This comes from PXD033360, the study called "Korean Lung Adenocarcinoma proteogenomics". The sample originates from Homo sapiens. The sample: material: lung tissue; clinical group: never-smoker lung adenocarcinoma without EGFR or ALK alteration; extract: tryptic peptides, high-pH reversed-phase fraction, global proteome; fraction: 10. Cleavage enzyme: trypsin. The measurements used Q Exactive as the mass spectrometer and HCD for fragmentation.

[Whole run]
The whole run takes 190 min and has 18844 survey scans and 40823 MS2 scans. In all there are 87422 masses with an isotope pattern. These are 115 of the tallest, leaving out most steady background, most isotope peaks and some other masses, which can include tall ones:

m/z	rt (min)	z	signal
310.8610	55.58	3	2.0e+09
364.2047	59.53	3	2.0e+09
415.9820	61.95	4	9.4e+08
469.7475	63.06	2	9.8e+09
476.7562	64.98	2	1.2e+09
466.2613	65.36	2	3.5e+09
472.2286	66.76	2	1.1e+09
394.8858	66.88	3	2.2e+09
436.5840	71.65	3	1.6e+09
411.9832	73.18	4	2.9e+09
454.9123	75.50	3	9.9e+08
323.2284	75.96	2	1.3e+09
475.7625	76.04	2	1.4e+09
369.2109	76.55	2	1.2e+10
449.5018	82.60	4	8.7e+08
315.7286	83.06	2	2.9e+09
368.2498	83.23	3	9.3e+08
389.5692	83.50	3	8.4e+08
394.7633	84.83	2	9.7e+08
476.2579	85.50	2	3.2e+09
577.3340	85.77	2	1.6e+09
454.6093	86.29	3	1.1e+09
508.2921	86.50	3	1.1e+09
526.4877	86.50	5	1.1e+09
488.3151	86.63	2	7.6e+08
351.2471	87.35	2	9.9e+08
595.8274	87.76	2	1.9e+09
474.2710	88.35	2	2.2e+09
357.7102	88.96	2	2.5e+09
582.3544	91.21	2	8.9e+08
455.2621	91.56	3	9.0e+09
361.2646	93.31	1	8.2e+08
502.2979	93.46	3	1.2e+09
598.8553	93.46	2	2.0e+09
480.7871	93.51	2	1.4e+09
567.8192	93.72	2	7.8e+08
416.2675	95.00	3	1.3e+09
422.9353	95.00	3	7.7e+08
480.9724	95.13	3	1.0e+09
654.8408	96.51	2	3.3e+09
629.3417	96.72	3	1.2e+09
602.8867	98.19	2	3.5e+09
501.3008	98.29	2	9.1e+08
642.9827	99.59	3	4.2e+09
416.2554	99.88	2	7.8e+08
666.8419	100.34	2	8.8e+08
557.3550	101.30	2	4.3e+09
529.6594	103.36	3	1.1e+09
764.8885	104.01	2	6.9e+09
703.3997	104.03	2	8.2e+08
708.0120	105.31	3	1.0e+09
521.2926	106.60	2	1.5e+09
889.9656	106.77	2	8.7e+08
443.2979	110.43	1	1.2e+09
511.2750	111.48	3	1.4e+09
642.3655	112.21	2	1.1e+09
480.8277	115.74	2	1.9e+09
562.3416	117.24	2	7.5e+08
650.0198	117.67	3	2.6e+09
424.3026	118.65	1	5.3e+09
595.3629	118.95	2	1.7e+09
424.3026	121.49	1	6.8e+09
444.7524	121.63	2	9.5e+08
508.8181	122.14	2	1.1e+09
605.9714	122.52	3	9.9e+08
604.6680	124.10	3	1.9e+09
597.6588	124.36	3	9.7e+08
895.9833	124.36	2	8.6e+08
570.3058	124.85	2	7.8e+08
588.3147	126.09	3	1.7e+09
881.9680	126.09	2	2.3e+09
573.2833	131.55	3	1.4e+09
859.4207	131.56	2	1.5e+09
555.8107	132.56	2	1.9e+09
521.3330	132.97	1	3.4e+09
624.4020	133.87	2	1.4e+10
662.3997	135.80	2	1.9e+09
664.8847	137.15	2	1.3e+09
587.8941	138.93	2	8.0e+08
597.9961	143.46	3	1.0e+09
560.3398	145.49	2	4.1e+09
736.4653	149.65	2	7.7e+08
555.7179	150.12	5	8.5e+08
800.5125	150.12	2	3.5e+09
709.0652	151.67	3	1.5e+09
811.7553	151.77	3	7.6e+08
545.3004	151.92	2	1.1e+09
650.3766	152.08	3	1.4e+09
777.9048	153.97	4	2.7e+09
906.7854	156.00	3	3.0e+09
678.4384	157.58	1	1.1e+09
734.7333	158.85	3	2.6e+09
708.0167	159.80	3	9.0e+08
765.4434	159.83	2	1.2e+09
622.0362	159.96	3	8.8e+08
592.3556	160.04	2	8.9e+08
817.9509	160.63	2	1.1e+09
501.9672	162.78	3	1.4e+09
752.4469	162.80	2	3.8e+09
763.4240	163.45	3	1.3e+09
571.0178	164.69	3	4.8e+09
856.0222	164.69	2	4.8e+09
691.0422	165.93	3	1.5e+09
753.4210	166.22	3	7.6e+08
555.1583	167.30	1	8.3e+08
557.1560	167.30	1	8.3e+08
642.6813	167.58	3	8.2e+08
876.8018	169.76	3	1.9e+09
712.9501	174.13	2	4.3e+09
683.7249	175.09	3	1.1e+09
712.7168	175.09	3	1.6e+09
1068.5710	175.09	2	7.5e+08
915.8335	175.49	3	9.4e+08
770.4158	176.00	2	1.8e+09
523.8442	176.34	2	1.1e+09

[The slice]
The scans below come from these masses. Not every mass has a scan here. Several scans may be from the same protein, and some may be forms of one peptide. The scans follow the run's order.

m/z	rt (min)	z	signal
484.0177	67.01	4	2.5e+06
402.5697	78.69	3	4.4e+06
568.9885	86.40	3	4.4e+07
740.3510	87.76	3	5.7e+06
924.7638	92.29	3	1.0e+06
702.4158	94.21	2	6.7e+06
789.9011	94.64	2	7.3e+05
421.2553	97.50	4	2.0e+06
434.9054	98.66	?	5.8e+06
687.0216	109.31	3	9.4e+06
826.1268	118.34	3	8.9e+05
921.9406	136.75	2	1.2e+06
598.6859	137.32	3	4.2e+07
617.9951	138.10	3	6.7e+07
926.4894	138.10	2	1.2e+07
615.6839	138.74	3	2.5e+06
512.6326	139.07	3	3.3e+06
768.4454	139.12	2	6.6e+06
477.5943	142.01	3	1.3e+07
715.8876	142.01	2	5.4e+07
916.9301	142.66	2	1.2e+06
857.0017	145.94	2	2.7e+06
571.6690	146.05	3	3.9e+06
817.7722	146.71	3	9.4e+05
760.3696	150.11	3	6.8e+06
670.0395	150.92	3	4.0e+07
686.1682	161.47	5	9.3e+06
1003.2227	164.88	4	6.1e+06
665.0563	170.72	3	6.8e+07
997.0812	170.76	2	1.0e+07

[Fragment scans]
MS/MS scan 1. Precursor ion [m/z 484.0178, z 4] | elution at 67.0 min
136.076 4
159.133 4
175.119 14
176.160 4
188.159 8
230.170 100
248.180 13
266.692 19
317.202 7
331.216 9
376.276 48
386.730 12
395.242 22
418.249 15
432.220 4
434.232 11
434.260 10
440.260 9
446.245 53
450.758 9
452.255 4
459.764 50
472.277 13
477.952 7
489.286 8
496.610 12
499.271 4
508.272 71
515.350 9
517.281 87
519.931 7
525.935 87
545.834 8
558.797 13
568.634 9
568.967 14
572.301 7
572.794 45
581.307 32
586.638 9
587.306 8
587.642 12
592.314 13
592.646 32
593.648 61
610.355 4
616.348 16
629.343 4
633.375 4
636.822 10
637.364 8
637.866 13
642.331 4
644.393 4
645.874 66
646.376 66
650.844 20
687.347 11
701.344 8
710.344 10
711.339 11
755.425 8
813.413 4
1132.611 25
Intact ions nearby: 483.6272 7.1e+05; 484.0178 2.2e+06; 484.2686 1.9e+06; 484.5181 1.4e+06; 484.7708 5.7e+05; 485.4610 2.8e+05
Fragment annotation:
mz,ion
376.28,y1 +K[TMT6plex]
266.69,y2++ +R
331.22,y3++ +Q[Deamidated]
395.24,y4++ +Q
459.76,y5++ +E
581.31,y7++ +QD
496.61,y10+++ +AVR
317.20,b1 +[TMT6plex]-S
446.25,b2 +E
517.28,b3 +A
616.35,b4 +V
386.73,b5++ +R
450.76,b6++ +Q
508.27,b7++ +D
572.79,b8++ +E
636.82,b9++ +Q
701.34,b10++ +Q[Deamidated]
519.93,b11+++ +R
515.35,y2-NH3
644.39,y3-NH3
572.30,y7-H2O++
650.84,y8-NH3++
499.27,b3-H2O
755.43,b5-NH3
418.25,a2
489.29,a3
230.17,tag ion
Putative IDs:
  [TMT6plex]-SEAVRQDEQQ[Deamidated]RK[TMT6plex] | 99%
From: Ribosome-binding protein 1 (RRBP1, Q9P2E9)

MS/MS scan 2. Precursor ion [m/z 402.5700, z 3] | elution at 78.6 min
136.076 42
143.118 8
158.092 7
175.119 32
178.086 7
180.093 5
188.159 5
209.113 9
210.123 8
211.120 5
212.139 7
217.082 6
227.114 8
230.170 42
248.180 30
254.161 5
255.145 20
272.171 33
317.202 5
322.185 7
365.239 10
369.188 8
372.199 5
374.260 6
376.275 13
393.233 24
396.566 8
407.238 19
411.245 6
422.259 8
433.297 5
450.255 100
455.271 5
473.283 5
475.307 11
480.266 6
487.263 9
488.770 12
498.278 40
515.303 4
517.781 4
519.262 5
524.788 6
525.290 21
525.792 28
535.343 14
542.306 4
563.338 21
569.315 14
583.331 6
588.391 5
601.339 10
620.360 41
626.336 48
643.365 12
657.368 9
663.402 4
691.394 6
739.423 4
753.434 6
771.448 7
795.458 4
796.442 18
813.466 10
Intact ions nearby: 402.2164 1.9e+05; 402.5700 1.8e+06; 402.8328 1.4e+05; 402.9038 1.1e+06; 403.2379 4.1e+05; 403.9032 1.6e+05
Fragment annotation:
mz,ion
175.12,y1 +R
272.17,y2 +P
515.30,y4 +SR
643.37,y6 +GA
322.19,y6++
813.47,y8 +GL
407.24,y8++
393.23,b1 +[TMT6plex]-Y
450.26,b2 +G
563.34,b3 +L
620.36,b4 +G
691.39,b5 +A
158.09,y1-NH3
254.16,y2-H2O
255.15,y2-NH3
411.25,y3-NH3
498.28,y4-NH3
569.32,y5-NH3
626.34,y6-NH3
739.42,y7-NH3
795.46,y8-H2O
796.44,y8-NH3
365.24,a1
422.26,a2
535.34,a3
663.40,a5
396.57,prec-H2O+++
372.20,GASR internal
136.08,immonium Y
230.17,tag ion
Putative IDs:
  [TMT6plex]-YGLGASRPR | 99%
From: Keratin, type II cytoskeletal 7 (KRT7, P08729) (or a close relative)

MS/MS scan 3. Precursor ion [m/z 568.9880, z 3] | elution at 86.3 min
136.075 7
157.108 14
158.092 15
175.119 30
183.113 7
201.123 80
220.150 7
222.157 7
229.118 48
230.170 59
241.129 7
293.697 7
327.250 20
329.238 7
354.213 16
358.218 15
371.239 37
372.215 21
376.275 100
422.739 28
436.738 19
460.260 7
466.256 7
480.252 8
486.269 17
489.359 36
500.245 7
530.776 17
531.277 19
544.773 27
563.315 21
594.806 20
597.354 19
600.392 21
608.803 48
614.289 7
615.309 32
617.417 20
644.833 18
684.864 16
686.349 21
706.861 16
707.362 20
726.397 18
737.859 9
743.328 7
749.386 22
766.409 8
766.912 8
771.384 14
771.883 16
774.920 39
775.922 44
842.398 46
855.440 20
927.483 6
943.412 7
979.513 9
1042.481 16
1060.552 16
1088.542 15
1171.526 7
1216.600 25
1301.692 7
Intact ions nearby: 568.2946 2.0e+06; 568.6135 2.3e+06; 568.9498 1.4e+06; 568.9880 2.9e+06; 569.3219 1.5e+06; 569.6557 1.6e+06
Fragment annotation:
mz,ion
376.28,y1 +K[TMT6plex]
489.36,y2 +I
617.42,y3 +Q
329.24,b1 +[TMT6plex]-V
372.22,b4++ +RQ[Deamidated]E
436.74,b5++ +E
480.25,b6++ +S
1088.54,b7 +E
544.77,b7++
1216.60,b8 +Q
608.80,b8++
600.39,y3-NH3
597.35,b3-NH3
726.40,b4-NH3
855.44,b5-NH3
563.32,prec-NH3+++
230.17,tag ion
Putative IDs:
  [TMT6plex]-VRQ[Deamidated]EESEQIK[TMT6plex] | 99%
From: Keratin, type II cytoskeletal 7 (KRT7, P08729) (or a close relative)

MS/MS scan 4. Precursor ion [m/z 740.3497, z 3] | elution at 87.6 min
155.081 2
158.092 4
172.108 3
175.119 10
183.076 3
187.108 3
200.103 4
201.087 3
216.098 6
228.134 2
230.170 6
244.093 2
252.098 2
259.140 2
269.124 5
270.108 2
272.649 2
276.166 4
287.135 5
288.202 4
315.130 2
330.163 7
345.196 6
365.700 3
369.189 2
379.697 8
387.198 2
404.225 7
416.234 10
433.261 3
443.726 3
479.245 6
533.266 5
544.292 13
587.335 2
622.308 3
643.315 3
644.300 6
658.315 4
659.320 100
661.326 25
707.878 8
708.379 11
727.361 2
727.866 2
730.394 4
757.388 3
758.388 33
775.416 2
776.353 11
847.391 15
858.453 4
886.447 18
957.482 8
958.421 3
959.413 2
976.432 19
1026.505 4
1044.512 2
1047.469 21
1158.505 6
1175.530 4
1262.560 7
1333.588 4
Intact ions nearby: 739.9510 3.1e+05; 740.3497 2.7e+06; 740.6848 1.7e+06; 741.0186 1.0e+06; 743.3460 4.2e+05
Fragment annotation:
mz,ion
175.12,y1 +R
276.17,y2 +T
404.23,y3 +Q
533.27,y4 +Q[Deamidated]
661.33,y5 +Q
776.35,y6 +D
847.39,y7 +A
976.43,y8 +E
1047.47,y9 +A
1175.53,y10 +Q
1262.56,y11 +S
1333.59,y12 +A
345.20,b1 +[TMT6plex]-D
416.23,b2 +A
544.29,b3 +Q
659.32,b4 +D
758.39,b5 +V
886.45,b6 +Q
957.48,b7 +A
1044.51,b8 +S
158.09,y1-NH3
259.14,y2-NH3
387.20,y3-NH3
643.32,y5-H2O
644.30,y5-NH3
958.42,y8-H2O
959.41,y8-NH3
1158.51,y10-NH3
1026.51,b8-H2O
730.39,a5
858.45,a6
172.11,AQ-CO internal
183.08,AE-H2O internal
200.10,AQ internal
201.09,AE internal
216.10,SQ internal
228.13,VQ internal
244.09,QD internal
269.12,QAS-H2O internal
287.14,QAS internal
315.13,AQD internal
230.17,tag ion
Putative IDs:
  [TMT6plex]-DAQDVQASQAEADQQ[Deamidated]QTR | 95%
From: Ribosome-binding protein 1 (RRBP1, Q9P2E9)

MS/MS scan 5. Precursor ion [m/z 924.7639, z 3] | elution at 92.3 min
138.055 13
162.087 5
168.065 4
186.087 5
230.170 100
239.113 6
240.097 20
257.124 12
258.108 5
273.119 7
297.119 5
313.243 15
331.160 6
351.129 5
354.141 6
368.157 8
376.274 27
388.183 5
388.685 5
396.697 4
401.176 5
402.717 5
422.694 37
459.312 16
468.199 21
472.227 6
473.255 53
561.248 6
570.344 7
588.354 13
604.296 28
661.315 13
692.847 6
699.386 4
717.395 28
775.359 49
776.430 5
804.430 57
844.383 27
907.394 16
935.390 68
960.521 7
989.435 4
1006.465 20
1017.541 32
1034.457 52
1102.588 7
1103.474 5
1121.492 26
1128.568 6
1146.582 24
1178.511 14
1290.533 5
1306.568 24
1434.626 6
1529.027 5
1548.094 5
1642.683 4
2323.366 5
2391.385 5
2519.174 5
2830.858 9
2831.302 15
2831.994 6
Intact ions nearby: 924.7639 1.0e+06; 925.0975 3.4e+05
Fragment annotation:
mz,ion
376.27,y1 +K[TMT6plex]
473.26,b3 +[TMT6plex]-AGD
604.30,b4 +M
661.32,b5 +G
775.36,b6 +N
935.39,b7 +C[Carbamidomethyl]
1034.46,b8 +V
1121.49,b9 +S
1178.51,b10 +G
1306.57,b11 +Q
1434.63,b12 +Q
459.31,y2-CH4SO
588.35,y3-CH4SO
717.40,y4-CH4SO
804.43,y5-CH4SO
960.52,y7-CH4SO
1017.54,y8-CH4SO
1146.58,y9-CH4SO
1103.47,b9-H2O
907.39,a7
1006.47,a8
273.12,SGQ internal
401.18,SGQQ internal
230.17,tag ion
Putative IDs:
  [TMT6plex]-AGDMGNC[Carbamidomethyl]VSGQQQEGGVSEEM[Oxidation]K[TMT6plex] | 99%
From: Raftlin (RFTN1, Q14699)

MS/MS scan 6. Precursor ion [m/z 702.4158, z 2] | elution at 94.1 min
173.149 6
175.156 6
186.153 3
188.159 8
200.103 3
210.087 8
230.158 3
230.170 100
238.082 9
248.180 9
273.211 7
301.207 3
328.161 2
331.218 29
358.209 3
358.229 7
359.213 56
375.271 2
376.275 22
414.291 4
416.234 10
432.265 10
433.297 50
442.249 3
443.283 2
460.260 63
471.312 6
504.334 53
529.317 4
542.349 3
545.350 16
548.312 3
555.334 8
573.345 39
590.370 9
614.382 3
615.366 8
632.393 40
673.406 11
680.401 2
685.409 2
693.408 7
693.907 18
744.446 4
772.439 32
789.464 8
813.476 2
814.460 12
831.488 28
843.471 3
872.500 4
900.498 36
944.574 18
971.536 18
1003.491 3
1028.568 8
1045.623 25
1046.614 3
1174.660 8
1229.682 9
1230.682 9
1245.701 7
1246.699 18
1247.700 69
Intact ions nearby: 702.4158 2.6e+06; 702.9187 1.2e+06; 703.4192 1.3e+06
Fragment annotation:
mz,ion
376.28,y1 +K[TMT6plex]
433.30,y2 +G
504.33,y3 +A
632.39,y4 +Q
831.49,y6 +QA
944.57,y7 +L
1045.62,y8 +T
359.21,b1 +[TMT6plex]-E
460.26,b2 +T
573.35,b3 +L
772.44,b5 +QA
900.50,b6 +Q
971.54,b7 +A
614.38,y4-H2O
615.37,y4-NH3
814.46,y6-NH3
442.25,b2-H2O
555.33,b3-H2O
331.22,a1
432.27,a2
545.35,a3
744.45,a5
872.50,a6
693.41,prec-H2O++
693.91,prec-NH3++
200.10,QA internal
328.16,QAQ internal
230.17,tag ion
Putative IDs:
  [TMT6plex]-ETLQAQAGK[TMT6plex] | 99%
From: Keratin, type II cytoskeletal 7 (KRT7, P08729) (or a close relative)

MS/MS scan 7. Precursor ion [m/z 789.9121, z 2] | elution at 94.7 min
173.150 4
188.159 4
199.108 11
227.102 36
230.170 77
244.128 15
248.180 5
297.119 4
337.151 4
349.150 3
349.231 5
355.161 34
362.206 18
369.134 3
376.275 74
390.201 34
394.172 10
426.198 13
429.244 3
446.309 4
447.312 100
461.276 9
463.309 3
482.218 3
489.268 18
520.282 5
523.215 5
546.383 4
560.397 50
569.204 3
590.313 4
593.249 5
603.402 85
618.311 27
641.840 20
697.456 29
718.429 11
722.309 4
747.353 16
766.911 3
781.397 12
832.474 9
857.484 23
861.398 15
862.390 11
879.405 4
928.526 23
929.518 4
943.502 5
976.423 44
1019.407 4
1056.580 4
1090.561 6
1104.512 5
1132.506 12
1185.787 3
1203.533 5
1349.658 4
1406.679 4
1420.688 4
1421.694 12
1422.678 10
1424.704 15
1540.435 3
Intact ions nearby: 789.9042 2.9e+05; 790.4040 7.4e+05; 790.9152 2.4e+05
Fragment annotation:
mz,ion
376.28,y1 +K[TMT6plex]
447.31,y2 +A
546.38,y3 +V
603.40,y4 +G
718.43,y5 +N[Deamidated]
832.47,y6 +N
1090.56,y8 +EE
390.20,b1 +[TMT6plex]-C[Carbamidomethyl]
489.27,b2 +V
618.31,b3 +E
747.35,b4 +E
861.40,b5 +N
976.42,b6 +N[Deamidated]
1132.51,b8 +GV
943.50,y7-H2O
362.21,a1
461.28,a2
590.31,a3
1104.51,a8
781.40,prec-NH3++
230.17,tag ion
Putative IDs:
  [TMT6plex]-C[Carbamidomethyl]VEENN[Deamidated]GVAK[TMT6plex] | 99%
From: Neutral amino acid transporter B(0) (SLC1A5, Q15758)

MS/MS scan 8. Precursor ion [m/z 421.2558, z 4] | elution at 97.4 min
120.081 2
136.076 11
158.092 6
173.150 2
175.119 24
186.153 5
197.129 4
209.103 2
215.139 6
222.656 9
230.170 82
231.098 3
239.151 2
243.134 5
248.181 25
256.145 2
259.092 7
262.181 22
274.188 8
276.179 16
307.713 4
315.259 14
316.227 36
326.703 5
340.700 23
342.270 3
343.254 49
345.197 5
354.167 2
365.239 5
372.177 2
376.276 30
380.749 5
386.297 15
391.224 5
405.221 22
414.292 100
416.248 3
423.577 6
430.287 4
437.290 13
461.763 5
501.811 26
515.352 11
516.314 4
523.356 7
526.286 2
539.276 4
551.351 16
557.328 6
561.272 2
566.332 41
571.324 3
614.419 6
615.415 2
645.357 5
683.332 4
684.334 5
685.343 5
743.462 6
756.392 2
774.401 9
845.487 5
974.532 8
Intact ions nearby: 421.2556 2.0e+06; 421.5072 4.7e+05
Fragment annotation:
mz,ion
376.28,y1 +K[TMT6plex]
316.23,y3++ +VR
380.75,y4++ +E
437.29,y5++ +L
501.81,y6++ +E
566.33,y7++ +E
423.58,y8+++ +H
343.25,b1 +[TMT6plex]-L
414.29,b2 +A
551.35,b3 +H
276.18,b3++
340.70,b4++ +E
405.22,b5++ +E
461.76,b6++ +L
526.29,b7++ +E
515.35,y2-NH3
614.42,y3-NH3
307.71,y3-NH3++
743.46,y4-NH3
557.33,y7-H2O++
645.36,b9-NH3++
315.26,a1
386.30,a2
523.36,a3
209.10,AH internal
215.14,EL-CO internal
231.10,EE-CO internal
243.13,EL internal
259.09,EE internal
354.17,EEL-H2O internal
372.18,EEL internal
230.17,tag ion
Putative IDs:
  [TMT6plex]-LAHEELEVRK[TMT6plex] | 99%
From: Unconventional myosin-Vb (MYO5B, Q9ULV0)

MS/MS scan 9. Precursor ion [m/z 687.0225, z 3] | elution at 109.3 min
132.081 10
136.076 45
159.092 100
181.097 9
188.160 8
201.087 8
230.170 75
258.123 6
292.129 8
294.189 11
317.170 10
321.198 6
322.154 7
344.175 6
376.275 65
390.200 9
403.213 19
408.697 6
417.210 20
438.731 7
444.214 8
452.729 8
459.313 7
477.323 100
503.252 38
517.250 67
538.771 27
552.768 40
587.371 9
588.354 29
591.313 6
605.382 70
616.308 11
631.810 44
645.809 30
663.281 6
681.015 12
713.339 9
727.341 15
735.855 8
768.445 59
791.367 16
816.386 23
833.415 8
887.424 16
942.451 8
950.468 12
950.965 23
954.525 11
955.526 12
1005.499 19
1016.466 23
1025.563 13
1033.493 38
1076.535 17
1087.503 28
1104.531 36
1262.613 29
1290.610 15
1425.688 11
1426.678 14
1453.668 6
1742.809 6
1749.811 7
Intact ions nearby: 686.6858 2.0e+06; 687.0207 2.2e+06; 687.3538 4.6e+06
Fragment annotation:
mz,ion
376.28,y1 +K[TMT6plex]
477.32,y2 +T
605.38,y3 +Q
768.45,y4 +Y
954.53,y5 +W
1025.56,y6 +A
390.20,b1 +[TMT6plex]-C[Carbamidomethyl]
317.17,b3++ +SR
833.42,b5 +AE
417.21,b5++
452.73,b6++ +A
1033.49,b7 +E
517.25,b7++
1104.53,b8 +A
552.77,b8++
1290.61,b9 +W
645.81,b9++
1453.67,b10 +Y
727.34,b10++
791.37,b11++ +Q
459.31,y2-H2O
587.37,y3-H2O
588.35,y3-NH3
294.19,y3-H2O++
616.31,b3-NH3
344.18,b4-NH3++
816.39,b5-NH3
408.70,b5-NH3++
887.42,b6-NH3
444.21,b6-NH3++
1016.47,b7-NH3
1087.50,b8-NH3
1005.50,a7
1076.54,a8
1262.61,a9
681.02,prec-NH3+++
201.09,AE internal
258.12,AW internal
292.13,YQ internal
136.08,immonium Y
159.09,immonium W
230.17,tag ion
955.53,y5 13C
Putative IDs:
  [TMT6plex]-C[Carbamidomethyl]SRAEAEAWYQTK[TMT6plex] at M+1 | 99%
From: Keratin, type II cytoskeletal 7 (KRT7, P08729) (or a close relative)

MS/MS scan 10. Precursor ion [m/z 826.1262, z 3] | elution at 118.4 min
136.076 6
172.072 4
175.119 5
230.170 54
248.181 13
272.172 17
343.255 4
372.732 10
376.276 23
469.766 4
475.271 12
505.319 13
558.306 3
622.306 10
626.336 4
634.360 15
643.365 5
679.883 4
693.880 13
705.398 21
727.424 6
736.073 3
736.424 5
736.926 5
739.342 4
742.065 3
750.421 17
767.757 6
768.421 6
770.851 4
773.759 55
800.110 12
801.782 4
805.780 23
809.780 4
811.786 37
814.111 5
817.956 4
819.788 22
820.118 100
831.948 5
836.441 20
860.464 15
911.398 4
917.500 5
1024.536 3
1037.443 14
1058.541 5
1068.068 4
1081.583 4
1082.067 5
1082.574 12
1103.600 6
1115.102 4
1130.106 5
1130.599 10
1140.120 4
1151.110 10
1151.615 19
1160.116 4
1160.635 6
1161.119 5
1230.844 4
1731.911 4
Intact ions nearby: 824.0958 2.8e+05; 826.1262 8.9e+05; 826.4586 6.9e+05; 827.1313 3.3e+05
Fragment annotation:
mz,ion
175.12,y1 +R
272.17,y2 +P
643.37,y6
1731.91,y18
343.26,b1 +[TMT6plex]-L
372.73,b5++
693.88,b13++
750.42,b14++ +L
831.95,b15++ +Y
860.46,b16++ +G
626.34,y6-NH3
1058.54,y22-NH3++
727.42,b5-NH3
469.77,b8-NH3++
819.79,prec-H2O+++
820.12,prec-NH3+++
136.08,immonium Y
230.17,tag ion
Putative IDs:
  [TMT6plex]-LSSARPGGLGSSSLYGLGASRPR at M+1 | 90%
From: Keratin, type II cytoskeletal 7 (KRT7, P08729) (or a close relative)

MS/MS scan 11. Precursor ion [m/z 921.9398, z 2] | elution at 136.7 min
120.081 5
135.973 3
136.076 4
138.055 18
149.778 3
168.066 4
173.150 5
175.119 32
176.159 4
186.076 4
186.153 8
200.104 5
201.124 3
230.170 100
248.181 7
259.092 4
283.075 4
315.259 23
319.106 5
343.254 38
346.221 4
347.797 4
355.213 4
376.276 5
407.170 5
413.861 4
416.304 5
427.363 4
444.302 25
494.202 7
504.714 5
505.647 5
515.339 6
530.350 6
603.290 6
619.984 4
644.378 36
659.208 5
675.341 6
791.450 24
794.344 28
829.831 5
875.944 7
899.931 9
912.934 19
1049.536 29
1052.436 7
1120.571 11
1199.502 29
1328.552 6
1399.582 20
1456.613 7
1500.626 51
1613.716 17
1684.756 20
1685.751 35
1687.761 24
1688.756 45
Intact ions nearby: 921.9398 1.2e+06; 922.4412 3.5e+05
Fragment annotation:
mz,ion
175.12,y1 +R
794.34,y7
1052.44,y9 +EE
1199.50,y10 +F
1328.55,y11 +E
1399.58,y12 +A
1500.63,y13 +T
343.25,b1 +[TMT6plex]-L
444.30,b2 +T
515.34,b3 +A
644.38,b4 +E
791.45,b5 +F
1049.54,b7 +EE
1120.57,b8 +A
315.26,a1
416.30,a2
912.93,prec-H2O++
259.09,EE internal
319.11,SAC[Carbamidomethyl] internal
120.08,immonium F
230.17,tag ion
Putative IDs:
  [TMT6plex]-LTAEFEEAQ[Deamidated]TSAC[Carbamidomethyl]R | 75%
From: Ribosome-binding protein 1 (RRBP1, Q9P2E9), if the peptide is right

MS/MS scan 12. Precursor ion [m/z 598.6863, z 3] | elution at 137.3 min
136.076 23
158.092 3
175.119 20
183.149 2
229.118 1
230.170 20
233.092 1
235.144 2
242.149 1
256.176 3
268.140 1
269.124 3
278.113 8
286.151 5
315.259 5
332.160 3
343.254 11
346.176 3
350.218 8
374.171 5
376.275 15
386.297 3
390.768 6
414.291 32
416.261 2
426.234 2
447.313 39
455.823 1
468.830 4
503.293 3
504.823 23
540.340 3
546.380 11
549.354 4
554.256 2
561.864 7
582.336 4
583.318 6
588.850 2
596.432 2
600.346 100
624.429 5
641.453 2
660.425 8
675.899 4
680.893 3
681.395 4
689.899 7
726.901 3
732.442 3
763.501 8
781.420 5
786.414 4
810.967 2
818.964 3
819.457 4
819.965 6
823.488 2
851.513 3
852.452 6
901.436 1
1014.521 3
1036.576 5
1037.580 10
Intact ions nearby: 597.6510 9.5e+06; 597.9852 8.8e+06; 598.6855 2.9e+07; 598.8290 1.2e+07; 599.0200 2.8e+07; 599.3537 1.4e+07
Fragment annotation:
mz,ion
175.12,y1 +R
416.26,y3 +LQ
503.29,y4 +S
600.35,y5 +P
786.41,y7 +AD
901.44,y8 +D
1014.52,y9 +L
343.25,b1 +[TMT6plex]-L
414.29,b2 +A
624.43,b4 +PL
390.77,b5++ +R
447.31,b6++ +L
504.82,b7++ +D
540.34,b8++ +A
689.90,b11++ +DPS
158.09,y1-NH3
286.15,y2-NH3
582.34,y5-H2O
583.32,y5-NH3
763.50,b5-NH3
588.85,b9-H2O++
680.89,b11-H2O++
315.26,a1
386.30,a2
596.43,a4
229.12,LD internal
242.15,LQ internal
426.23,PSLQ internal
230.17,tag ion
681.40,b11-H2O++ 13C
Putative IDs:
  [TMT6plex]-LAPLRLDADPSLQR | 99%
From: Keratin, type II cytoskeletal 7 (KRT7, P08729) (or a close relative)

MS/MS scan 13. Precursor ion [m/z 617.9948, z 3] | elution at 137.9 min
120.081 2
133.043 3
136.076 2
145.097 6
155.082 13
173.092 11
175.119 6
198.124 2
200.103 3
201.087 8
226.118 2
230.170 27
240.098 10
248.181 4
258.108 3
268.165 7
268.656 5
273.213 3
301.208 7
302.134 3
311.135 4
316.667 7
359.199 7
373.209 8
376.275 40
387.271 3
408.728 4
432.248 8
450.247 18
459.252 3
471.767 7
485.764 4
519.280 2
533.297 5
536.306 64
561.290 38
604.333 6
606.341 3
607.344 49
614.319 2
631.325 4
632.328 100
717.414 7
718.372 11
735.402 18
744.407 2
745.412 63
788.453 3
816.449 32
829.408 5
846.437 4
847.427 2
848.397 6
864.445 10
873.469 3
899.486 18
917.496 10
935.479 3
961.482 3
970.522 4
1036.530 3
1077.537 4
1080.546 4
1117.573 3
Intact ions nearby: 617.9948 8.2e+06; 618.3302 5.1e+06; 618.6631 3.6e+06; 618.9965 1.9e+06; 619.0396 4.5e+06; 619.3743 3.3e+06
Fragment annotation:
mz,ion
376.28,y1 +K[TMT6plex]
536.31,y2 +C[Carbamidomethyl]
268.66,y2++
607.34,y3 +A
735.40,y4 +Q
864.45,y5 +E
935.48,y6 +A
1036.53,y7 +T
301.21,b1 +[TMT6plex]-A
432.25,b2 +M
561.29,b3 +E
632.33,b4 +A
745.41,b5 +L
816.45,b6 +A
917.50,b7 +T
1117.57,b9 +AE
519.28,y2-NH3
718.37,y4-NH3
846.44,y5-H2O
614.32,b4-H2O
899.49,b7-H2O
970.52,b8-H2O
273.21,a1
533.30,a3
604.33,a4
717.41,a5
788.45,a6
145.10,AT-CO internal
155.08,AT-H2O internal
173.09,AT internal
200.10,QA internal
201.09,EA internal
240.10,EQ-H2O internal
258.11,EQ internal
302.13,TAE internal
133.04,immonium C(cam)
230.17,tag ion
Putative IDs:
  [TMT6plex]-AMEALATAEQAC[Carbamidomethyl]K[TMT6plex] | 99%
From: Ribosome-binding protein 1 (RRBP1, Q9P2E9)

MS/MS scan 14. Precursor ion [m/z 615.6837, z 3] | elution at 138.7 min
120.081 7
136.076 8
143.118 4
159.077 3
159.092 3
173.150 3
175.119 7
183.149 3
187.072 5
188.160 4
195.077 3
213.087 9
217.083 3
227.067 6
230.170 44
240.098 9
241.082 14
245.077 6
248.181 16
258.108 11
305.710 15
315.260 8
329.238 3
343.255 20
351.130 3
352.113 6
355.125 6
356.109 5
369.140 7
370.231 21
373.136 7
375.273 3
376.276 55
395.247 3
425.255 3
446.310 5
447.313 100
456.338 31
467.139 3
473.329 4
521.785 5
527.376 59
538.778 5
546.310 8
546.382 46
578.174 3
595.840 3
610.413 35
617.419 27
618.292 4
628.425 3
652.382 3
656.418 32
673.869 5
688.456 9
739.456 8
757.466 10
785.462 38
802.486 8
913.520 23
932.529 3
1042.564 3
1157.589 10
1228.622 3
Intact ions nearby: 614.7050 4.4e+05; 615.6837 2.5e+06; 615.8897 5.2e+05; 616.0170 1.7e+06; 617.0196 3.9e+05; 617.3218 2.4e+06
Fragment annotation:
mz,ion
376.28,y1 +K[TMT6plex]
447.31,y2 +A
546.38,y3 +V
617.42,y4 +A
688.46,y5 +A
932.53,y7 +ED
343.26,b1 +[TMT6plex]-L
456.34,b2 +L
527.38,b3 +A
656.42,b4 +T[Formyl]
785.46,b5 +E
913.52,b6 +Q
1042.56,b7 +E
1157.59,b8 +D
1228.62,b9 +A
521.79,y8-H2O++
315.26,a1
628.43,a4
757.47,a5
159.08,DA-CO internal
187.07,DA internal
217.08,ED-CO internal
227.07,ED-H2O internal
240.10,EQ-H2O internal
245.08,ED internal
258.11,EQ internal
355.13,QED-H2O internal
373.14,QED internal
230.17,tag ion
Putative IDs:
  [TMT6plex]-LLAT[Formyl]EQEDAAVAK[TMT6plex] | 55%
From: Ribosome-binding protein 1 (RRBP1, Q9P2E9), if the peptide is right

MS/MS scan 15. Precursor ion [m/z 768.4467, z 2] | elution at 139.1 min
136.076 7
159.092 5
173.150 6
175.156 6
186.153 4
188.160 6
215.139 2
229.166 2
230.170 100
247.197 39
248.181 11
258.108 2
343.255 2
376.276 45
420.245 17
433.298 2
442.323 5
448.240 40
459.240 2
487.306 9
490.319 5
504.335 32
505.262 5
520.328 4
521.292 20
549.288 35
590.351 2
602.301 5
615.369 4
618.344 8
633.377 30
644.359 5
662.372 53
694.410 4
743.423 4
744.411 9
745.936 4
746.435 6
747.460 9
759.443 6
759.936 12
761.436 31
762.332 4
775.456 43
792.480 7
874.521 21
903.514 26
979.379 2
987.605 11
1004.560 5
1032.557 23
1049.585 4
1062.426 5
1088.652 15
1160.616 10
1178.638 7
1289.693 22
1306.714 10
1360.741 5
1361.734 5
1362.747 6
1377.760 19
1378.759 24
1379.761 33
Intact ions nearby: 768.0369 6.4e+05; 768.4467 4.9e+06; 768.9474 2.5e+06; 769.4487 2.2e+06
Fragment annotation:
mz,ion
376.28,y1 +K[TMT6plex]
504.34,y2 +Q
633.38,y3 +E
761.44,y4 +Q
874.52,y5 +L
987.61,y6 +L
1088.65,y7 +T
448.24,b1 +[TMT6plex]-W[Dioxidation]
549.29,b2 +T
662.37,b3 +L
775.46,b4 +L
903.51,b5 +Q
1032.56,b6 +E
1160.62,b7 +Q
487.31,y2-NH3
615.37,y3-H2O
743.42,y4-H2O
744.41,y4-NH3
644.36,b3-H2O
420.25,a1
521.29,a2
747.46,a4
1004.56,a6
759.44,prec-H2O++
759.94,prec-NH3++
215.14,TL internal
258.11,QE internal
159.09,immonium W
230.17,tag ion
Putative IDs:
  [TMT6plex]-W[Dioxidation]TLLQEQK[TMT6plex] | 90%
From: Keratin, type II cytoskeletal 7 (KRT7, P08729) (or a close relative)

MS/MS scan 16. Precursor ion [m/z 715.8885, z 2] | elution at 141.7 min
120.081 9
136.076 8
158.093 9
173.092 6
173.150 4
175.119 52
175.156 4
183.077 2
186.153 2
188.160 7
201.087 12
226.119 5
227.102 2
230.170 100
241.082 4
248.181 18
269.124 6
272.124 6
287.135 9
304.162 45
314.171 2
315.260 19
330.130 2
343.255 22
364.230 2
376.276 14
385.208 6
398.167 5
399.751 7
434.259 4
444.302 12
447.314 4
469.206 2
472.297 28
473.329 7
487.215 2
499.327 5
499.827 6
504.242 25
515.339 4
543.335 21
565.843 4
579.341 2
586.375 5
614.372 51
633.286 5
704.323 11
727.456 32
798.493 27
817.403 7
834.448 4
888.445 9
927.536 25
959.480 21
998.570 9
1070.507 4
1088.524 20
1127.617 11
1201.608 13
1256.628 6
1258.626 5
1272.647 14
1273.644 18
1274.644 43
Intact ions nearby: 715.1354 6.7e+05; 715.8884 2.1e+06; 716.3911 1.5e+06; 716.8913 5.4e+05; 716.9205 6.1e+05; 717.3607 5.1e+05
Fragment annotation:
mz,ion
175.12,y1 +R
304.16,y2 +E
504.24,y4 +AE
633.29,y5 +E
704.32,y6 +A
817.40,y7 +I
888.45,y8 +A
959.48,y9 +A
1088.52,y10 +E
343.26,b1 +[TMT6plex]-L
472.30,b2 +E
543.34,b3 +A
614.37,b4 +A
727.46,b5 +I
798.49,b6 +A
927.54,b7 +E
998.57,b8 +A
1127.62,b9 +E
158.09,y1-NH3
287.14,y2-NH3
487.22,y4-NH3
1070.51,y10-H2O
315.26,a1
444.30,a2
515.34,a3
586.38,a4
173.09,EA-CO internal
183.08,EA-H2O internal
201.09,EA internal
272.12,EAA internal
314.17,IAE internal
330.13,EAE internal
385.21,EAAI internal
230.17,tag ion
Putative IDs:
  [TMT6plex]-LEAAIAEAEER | 99%
From: Keratin, type II cytoskeletal 7 (KRT7, P08729) (or a close relative)

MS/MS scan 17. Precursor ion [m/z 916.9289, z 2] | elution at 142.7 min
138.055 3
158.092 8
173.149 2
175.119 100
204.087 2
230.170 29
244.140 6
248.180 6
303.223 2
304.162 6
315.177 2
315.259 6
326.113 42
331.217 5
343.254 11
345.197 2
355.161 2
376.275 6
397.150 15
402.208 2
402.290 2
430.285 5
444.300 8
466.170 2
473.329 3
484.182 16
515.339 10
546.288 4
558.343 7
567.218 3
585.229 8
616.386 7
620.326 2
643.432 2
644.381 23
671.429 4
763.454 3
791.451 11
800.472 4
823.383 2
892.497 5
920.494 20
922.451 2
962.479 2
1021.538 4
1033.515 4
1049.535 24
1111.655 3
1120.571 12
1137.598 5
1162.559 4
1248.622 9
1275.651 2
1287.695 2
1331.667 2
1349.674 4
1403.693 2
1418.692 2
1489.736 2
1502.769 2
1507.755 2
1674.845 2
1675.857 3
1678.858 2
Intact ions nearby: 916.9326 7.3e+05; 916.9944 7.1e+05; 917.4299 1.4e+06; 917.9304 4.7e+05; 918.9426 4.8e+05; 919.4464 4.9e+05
Fragment annotation:
mz,ion
175.12,y1 +R
326.11,y2 +C[Trioxidation]
397.15,y3 +A
484.18,y4 +S
585.23,y5 +T
343.25,b1 +[TMT6plex]-L
444.30,b2 +T
515.34,b3 +A
644.38,b4 +E
791.45,b5 +F
920.49,b6 +E
1049.54,b7 +E
1120.57,b8 +A
1248.62,b9 +Q
1349.67,b10 +T
1507.76,b12 +SA
158.09,y1-NH3
466.17,y4-H2O
567.22,y5-H2O
1331.67,b10-H2O
1418.69,b11-H2O
1489.74,b12-H2O
315.26,a1
616.39,a4
763.45,a5
892.50,a6
1021.54,a7
230.17,tag ion
Putative IDs:
  [TMT6plex]-LTAEFEEAQTSAC[Trioxidation]R | 90%
From: Ribosome-binding protein 1 (RRBP1, Q9P2E9)

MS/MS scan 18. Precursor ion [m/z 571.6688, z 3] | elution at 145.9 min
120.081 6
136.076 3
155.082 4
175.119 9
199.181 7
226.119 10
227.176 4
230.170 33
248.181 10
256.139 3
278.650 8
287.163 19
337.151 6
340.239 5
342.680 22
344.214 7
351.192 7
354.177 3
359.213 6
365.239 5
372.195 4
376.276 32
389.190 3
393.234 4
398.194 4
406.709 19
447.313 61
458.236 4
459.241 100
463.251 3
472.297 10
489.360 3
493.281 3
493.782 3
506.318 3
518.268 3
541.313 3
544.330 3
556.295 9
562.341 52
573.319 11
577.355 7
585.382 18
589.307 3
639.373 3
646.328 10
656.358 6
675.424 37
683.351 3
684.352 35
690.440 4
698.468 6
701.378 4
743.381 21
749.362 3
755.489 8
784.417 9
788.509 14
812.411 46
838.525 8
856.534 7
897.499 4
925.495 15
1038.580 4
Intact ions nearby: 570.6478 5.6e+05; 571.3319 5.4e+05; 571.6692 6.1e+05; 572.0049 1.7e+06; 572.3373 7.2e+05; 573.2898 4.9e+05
Fragment annotation:
mz,ion
376.28,y1 +K[TMT6plex]
447.31,y2 +A
562.34,y3 +D
675.42,y4 +L
788.51,y5 +L
344.21,b1 +[TMT6plex]-N
459.24,b2 +D
556.30,b3 +P
684.35,b4 +Q
812.41,b5 +Q
925.50,b6 +L
1038.58,b7 +L
544.33,y3-H2O
656.36,a4
784.42,a5
897.50,a6
199.18,LL-CO internal
226.12,PQ internal
227.18,LL internal
354.18,PQQ internal
230.17,tag ion
Putative IDs:
  [TMT6plex]-NDPQQLLLDAK[TMT6plex] | 99%
From: Unconventional myosin-Vb (MYO5B, Q9ULV0)

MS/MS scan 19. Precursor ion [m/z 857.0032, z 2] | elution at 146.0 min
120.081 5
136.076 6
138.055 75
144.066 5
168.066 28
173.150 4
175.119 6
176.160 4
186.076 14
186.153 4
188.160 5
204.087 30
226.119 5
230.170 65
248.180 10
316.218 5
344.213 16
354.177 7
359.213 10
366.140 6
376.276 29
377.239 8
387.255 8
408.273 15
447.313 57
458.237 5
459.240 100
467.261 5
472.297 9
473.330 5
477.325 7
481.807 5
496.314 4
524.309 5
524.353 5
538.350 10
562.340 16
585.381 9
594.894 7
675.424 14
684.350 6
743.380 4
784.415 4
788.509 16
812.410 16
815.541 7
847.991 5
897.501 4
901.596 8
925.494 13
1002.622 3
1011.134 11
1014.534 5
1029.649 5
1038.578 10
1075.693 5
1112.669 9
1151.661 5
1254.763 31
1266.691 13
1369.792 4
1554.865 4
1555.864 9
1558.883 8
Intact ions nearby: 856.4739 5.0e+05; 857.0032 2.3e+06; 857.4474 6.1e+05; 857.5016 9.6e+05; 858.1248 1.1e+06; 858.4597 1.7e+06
The same neutral mass as scan 18, in a different charge state and at about the same time. Recurring here: that scan's b5, b6, b7, y1, y2, y3, y4 and y5.
Fragment annotation:
mz,ion
376.28,y1 +K[TMT6plex]
447.31,y2 +A
562.34,y3 +D
675.42,y4 +L
788.51,y5 +L
901.60,y6 +L
1029.65,y7 +Q
1254.76,y9 +PQ
1369.79,y10 +D
344.21,b1 +[TMT6plex]-N
459.24,b2 +D
684.35,b4 +PQ
812.41,b5 +Q
925.49,b6 +L
1038.58,b7 +L
1151.66,b8 +L
1266.69,b9 +D
316.22,a1
784.42,a5
897.50,a6
847.99,prec-H2O++
226.12,PQ internal
354.18,PQQ internal
467.26,PQQL internal
230.17,tag ion
Putative IDs:
  [TMT6plex]-NDPQQLLLDAK[TMT6plex] | 99%
From: Unconventional myosin-Vb (MYO5B, Q9ULV0)

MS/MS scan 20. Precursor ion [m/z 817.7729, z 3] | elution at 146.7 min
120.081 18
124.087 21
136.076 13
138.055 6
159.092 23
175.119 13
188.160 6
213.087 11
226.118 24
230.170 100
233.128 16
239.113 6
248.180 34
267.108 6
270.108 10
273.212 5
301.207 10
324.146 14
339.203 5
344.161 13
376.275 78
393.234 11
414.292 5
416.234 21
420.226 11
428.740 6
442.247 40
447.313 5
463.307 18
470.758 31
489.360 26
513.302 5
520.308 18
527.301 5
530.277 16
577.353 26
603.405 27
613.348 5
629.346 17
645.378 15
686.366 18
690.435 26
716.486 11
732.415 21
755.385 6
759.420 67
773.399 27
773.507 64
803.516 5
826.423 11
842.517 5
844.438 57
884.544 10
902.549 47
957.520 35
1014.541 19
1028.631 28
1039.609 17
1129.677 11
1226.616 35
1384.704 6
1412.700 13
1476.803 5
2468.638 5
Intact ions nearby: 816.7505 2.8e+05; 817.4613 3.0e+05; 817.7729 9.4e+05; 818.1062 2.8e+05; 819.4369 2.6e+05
Fragment annotation:
mz,ion
376.28,y1 +K[TMT6plex]
489.36,y2 +L
603.41,y3 +N
716.49,y4 +L
773.51,y5 +G
902.55,y6 +E
1039.61,y7 +H
520.31,y7++
613.35,y8++ +W
301.21,b1 +[TMT6plex]-A
416.23,b2 +D
530.28,b3 +N
629.35,b4 +V
686.37,b5 +G
773.40,b6 +S
844.44,b7 +A
957.52,b8 +L
1014.54,b9 +G
1226.62,b11 +PD
1412.70,b12 +W
884.54,y6-H2O
755.39,b6-H2O
826.42,b7-H2O
273.21,a1
1384.70,a12
213.09,PD internal
239.11,HE-CO internal
267.11,HE internal
270.11,GPD internal
324.15,WH internal
339.20,ALGP internal
159.09,immonium W
230.17,tag ion
Putative IDs:
  [TMT6plex]-ADNVGSALGPDWHEGLNLK[TMT6plex] | 99%
From: Pyridine nucleotide-disulfide oxidoreductase domain-containing protein 1 (PYROXD1, Q8WU10)

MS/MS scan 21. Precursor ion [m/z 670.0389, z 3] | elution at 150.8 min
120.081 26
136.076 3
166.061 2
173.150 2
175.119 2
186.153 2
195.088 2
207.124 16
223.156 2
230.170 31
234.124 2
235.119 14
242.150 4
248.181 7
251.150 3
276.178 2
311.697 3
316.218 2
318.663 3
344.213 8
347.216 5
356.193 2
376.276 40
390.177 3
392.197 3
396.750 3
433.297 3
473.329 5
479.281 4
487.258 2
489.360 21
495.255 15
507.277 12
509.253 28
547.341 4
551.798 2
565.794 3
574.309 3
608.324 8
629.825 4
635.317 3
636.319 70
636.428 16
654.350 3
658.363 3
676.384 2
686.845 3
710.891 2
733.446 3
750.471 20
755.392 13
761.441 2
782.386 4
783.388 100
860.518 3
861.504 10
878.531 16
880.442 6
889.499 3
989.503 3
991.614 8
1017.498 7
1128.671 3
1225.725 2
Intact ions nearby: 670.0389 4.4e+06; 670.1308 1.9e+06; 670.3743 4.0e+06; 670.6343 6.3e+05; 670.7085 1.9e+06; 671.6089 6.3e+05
Fragment annotation:
mz,ion
376.28,y1 +K[TMT6plex]
489.36,y2 +I
636.43,y3 +F
750.47,y4 +N
878.53,y5 +Q
991.61,y6 +L
1128.67,y7 +H
1225.73,y8 +P
344.21,b1 +[TMT6plex]-N
507.28,b2 +Y
636.32,b3 +E
783.39,b4 +F
880.44,b5 +P
1017.50,b6 +H
509.25,b6++
565.79,b7++ +L
629.83,b8++ +Q
686.85,b9++ +N
733.45,y4-NH3
861.50,y5-NH3
316.22,a1
479.28,a2
608.32,a3
755.39,a4
989.50,a6
207.12,PH-CO internal
223.16,HL-CO internal
235.12,PH internal
242.15,LQ internal
251.15,HL internal
356.19,LQN internal
390.18,QNF internal
120.08,immonium F
136.08,immonium Y
230.17,tag ion
Putative IDs:
  [TMT6plex]-NYEFPHLQNFIK[TMT6plex] | 99%
From: Bis(5'-adenosyl)-triphosphatase ENPP4 (ENPP4, Q9Y6X5)

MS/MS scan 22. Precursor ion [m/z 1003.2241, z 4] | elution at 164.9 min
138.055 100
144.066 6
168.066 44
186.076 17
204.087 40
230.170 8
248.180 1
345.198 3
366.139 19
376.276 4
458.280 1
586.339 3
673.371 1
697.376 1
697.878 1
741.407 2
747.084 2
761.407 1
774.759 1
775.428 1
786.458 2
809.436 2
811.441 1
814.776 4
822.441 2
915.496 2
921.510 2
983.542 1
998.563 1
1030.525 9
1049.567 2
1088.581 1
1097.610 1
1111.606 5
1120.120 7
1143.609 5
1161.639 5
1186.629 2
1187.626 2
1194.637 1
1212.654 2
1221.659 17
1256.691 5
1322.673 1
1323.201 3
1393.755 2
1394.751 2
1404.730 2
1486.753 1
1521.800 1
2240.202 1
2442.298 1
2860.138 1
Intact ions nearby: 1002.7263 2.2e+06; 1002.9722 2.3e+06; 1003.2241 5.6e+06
Fragment annotation:
mz,ion
376.28,y1 +K[TMT6plex]
983.54,y6
345.20,b1 +[TMT6plex]-D
458.28,b2 +L
586.34,b3 +Q
673.37,b4 +S
786.46,b5 +L
915.50,b6 +E
1030.53,b7 +D
1143.61,b8 +I
1256.69,b9 +L
1393.76,b10 +H
697.38,b10++
1521.80,b11 +Q
761.41,b11++
775.43,y11-NH3++
138.06,HexNAc fragment
144.07,HexNAc fragment
168.07,HexNAc-2H2O
186.08,HexNAc-H2O
204.09,HexNAc
366.14,HexHexNAc
747.08,Y0+++
814.78,Y1+++
1120.12,Y0++
1221.66,Y1++
1323.20,Y2++
2442.30,Y1
230.17,tag ion
697.88,b10++ 13C
1394.75,b10 13C
Putative IDs:
  [TMT6plex]-DLQSLEDILHQVENK[TMT6plex] carrying about 1769 Da of N-glycan of unsettled composition, taking the precursor as the M+2 isotope peak | 90%
From: Fibrinogen gamma chain (FGG, P02679)

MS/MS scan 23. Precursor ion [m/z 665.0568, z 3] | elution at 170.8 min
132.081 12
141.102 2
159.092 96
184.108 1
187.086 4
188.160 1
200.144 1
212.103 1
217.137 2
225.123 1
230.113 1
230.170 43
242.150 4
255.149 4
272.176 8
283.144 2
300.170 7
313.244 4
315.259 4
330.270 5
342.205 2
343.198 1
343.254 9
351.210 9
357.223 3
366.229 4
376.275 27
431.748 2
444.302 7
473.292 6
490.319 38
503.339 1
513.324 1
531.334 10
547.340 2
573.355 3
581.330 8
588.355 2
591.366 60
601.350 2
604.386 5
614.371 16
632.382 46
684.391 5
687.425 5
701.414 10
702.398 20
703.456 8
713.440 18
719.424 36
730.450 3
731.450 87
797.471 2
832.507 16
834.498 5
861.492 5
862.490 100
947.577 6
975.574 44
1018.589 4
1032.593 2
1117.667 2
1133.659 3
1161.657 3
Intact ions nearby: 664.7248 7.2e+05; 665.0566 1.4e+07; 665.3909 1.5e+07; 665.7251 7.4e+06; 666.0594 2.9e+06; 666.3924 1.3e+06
Fragment annotation:
mz,ion
376.28,y1 +K[TMT6plex]
490.32,y2 +N
591.37,y3 +T
719.42,y4 +Q
832.51,y5 +L
1018.59,y6 +W
343.25,b1 +[TMT6plex]-L
444.30,b2 +T
531.33,b3 +S
632.38,b4 +T
731.45,b5 +V
862.49,b6 +M
975.57,b7 +L
1161.66,b8 +W
473.29,y2-NH3
573.36,y3-H2O
701.41,y4-H2O
702.40,y4-NH3
351.21,y4-H2O++
513.32,b3-H2O
614.37,b4-H2O
713.44,b5-H2O
315.26,a1
503.34,a3
604.39,a4
703.46,a5
834.50,a6
947.58,a7
1133.66,a8
212.10,QT-H2O internal
230.11,QT internal
242.15,LQ internal
272.18,LW-CO internal
300.17,LW internal
343.20,LQT internal
159.09,immonium W
230.17,tag ion
Putative IDs:
  [TMT6plex]-LTSTVMLWLQTNK[TMT6plex] | 99%
From: F-actin-capping protein subunit beta (CAPZB, P47756)

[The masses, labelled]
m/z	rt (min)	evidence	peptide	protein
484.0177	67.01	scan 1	[TMT6plex]-SEAVRQDEQQ[Deamidated]RK[TMT6plex]	RRBP1
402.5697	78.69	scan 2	[TMT6plex]-YGLGASRPR	KRT7 (or a close relative)
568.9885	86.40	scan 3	[TMT6plex]-VRQ[Deamidated]EESEQIK[TMT6plex]	KRT7 (or a close relative)
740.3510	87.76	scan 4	[TMT6plex]-DAQDVQASQAEADQQ[Deamidated]QTR	RRBP1
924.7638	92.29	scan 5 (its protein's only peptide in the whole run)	[TMT6plex]-AGDMGNC[Carbamidomethyl]VSGQQQEGGVSEEM[Oxidation]K[TMT6plex]	RFTN1 (rests on one peptide)
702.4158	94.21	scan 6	[TMT6plex]-ETLQAQAGK[TMT6plex]	KRT7 (or a close relative)
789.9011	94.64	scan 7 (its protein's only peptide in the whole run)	[TMT6plex]-C[Carbamidomethyl]VEENN[Deamidated]GVAK[TMT6plex]	SLC1A5 (rests on one peptide)
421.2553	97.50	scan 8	[TMT6plex]-LAHEELEVRK[TMT6plex]	MYO5B
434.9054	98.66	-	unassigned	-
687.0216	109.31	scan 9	[TMT6plex]-C[Carbamidomethyl]SRAEAEAWYQTK[TMT6plex] at M+1	KRT7 (or a close relative)
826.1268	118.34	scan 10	[TMT6plex]-LSSARPGGLGSSSLYGLGASRPR at M+1	KRT7 (or a close relative)
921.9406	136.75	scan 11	[TMT6plex]-LTAEFEEAQ[Deamidated]TSAC[Carbamidomethyl]R (uncertain)	RRBP1, if the peptide is right
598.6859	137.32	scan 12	[TMT6plex]-LAPLRLDADPSLQR	KRT7 (or a close relative)
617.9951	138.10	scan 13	[TMT6plex]-AMEALATAEQAC[Carbamidomethyl]K[TMT6plex]	RRBP1
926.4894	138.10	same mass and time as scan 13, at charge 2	[TMT6plex]-AMEALATAEQAC[Carbamidomethyl]K[TMT6plex]	RRBP1
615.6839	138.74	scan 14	[TMT6plex]-LLAT[Formyl]EQEDAAVAK[TMT6plex] (uncertain)	RRBP1, if the peptide is right
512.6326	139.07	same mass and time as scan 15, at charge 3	[TMT6plex]-W[Dioxidation]TLLQEQK[TMT6plex]	KRT7 (or a close relative)
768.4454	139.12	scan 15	[TMT6plex]-W[Dioxidation]TLLQEQK[TMT6plex]	KRT7 (or a close relative)
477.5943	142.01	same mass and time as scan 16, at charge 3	[TMT6plex]-LEAAIAEAEER	KRT7 (or a close relative)
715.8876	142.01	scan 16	[TMT6plex]-LEAAIAEAEER	KRT7 (or a close relative)
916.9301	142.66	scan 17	[TMT6plex]-LTAEFEEAQTSAC[Trioxidation]R	RRBP1
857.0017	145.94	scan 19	[TMT6plex]-NDPQQLLLDAK[TMT6plex]	MYO5B
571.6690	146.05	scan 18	[TMT6plex]-NDPQQLLLDAK[TMT6plex]	MYO5B
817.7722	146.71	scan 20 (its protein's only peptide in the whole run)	[TMT6plex]-ADNVGSALGPDWHEGLNLK[TMT6plex]	PYROXD1 (rests on one peptide)
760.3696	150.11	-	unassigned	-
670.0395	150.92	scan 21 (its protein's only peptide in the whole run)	[TMT6plex]-NYEFPHLQNFIK[TMT6plex]	ENPP4 (rests on one peptide)
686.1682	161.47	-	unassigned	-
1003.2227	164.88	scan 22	[TMT6plex]-DLQSLEDILHQVENK[TMT6plex] carrying about 1769 Da of N-glycan of unsettled composition, taking the precursor as the M+2 isotope peak	FGG
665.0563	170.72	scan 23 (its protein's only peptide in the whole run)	[TMT6plex]-LTSTVMLWLQTNK[TMT6plex]	CAPZB (rests on one peptide)
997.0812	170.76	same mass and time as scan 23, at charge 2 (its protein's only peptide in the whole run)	[TMT6plex]-LTSTVMLWLQTNK[TMT6plex]	CAPZB (rests on one peptide)

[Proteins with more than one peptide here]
- Scans 1, 4, 13 and 17: 4 peptides of Ribosome-binding protein 1 (RRBP1, Q9P2E9). These scans cover residues 842-853, 971-988, 1027-1039 and 1311-1324 of its 1410 residues. Scans 11 and 14 may belong here too.
- Scans 2, 3, 6, 9, 10, 12, 15 and 16: 8 peptides of Keratin, type II cytoskeletal 7 (KRT7, P08729). These scans cover residues 26-48, 73-96, 123-130, 274-286, 288-296 and 332-342 of its 469 residues.
- Scans 8, 18 and 19: 2 peptides of Unconventional myosin-Vb (MYO5B, Q9ULV0). These scans cover residues 1249-1258 and 1805-1815 of its 1848 residues.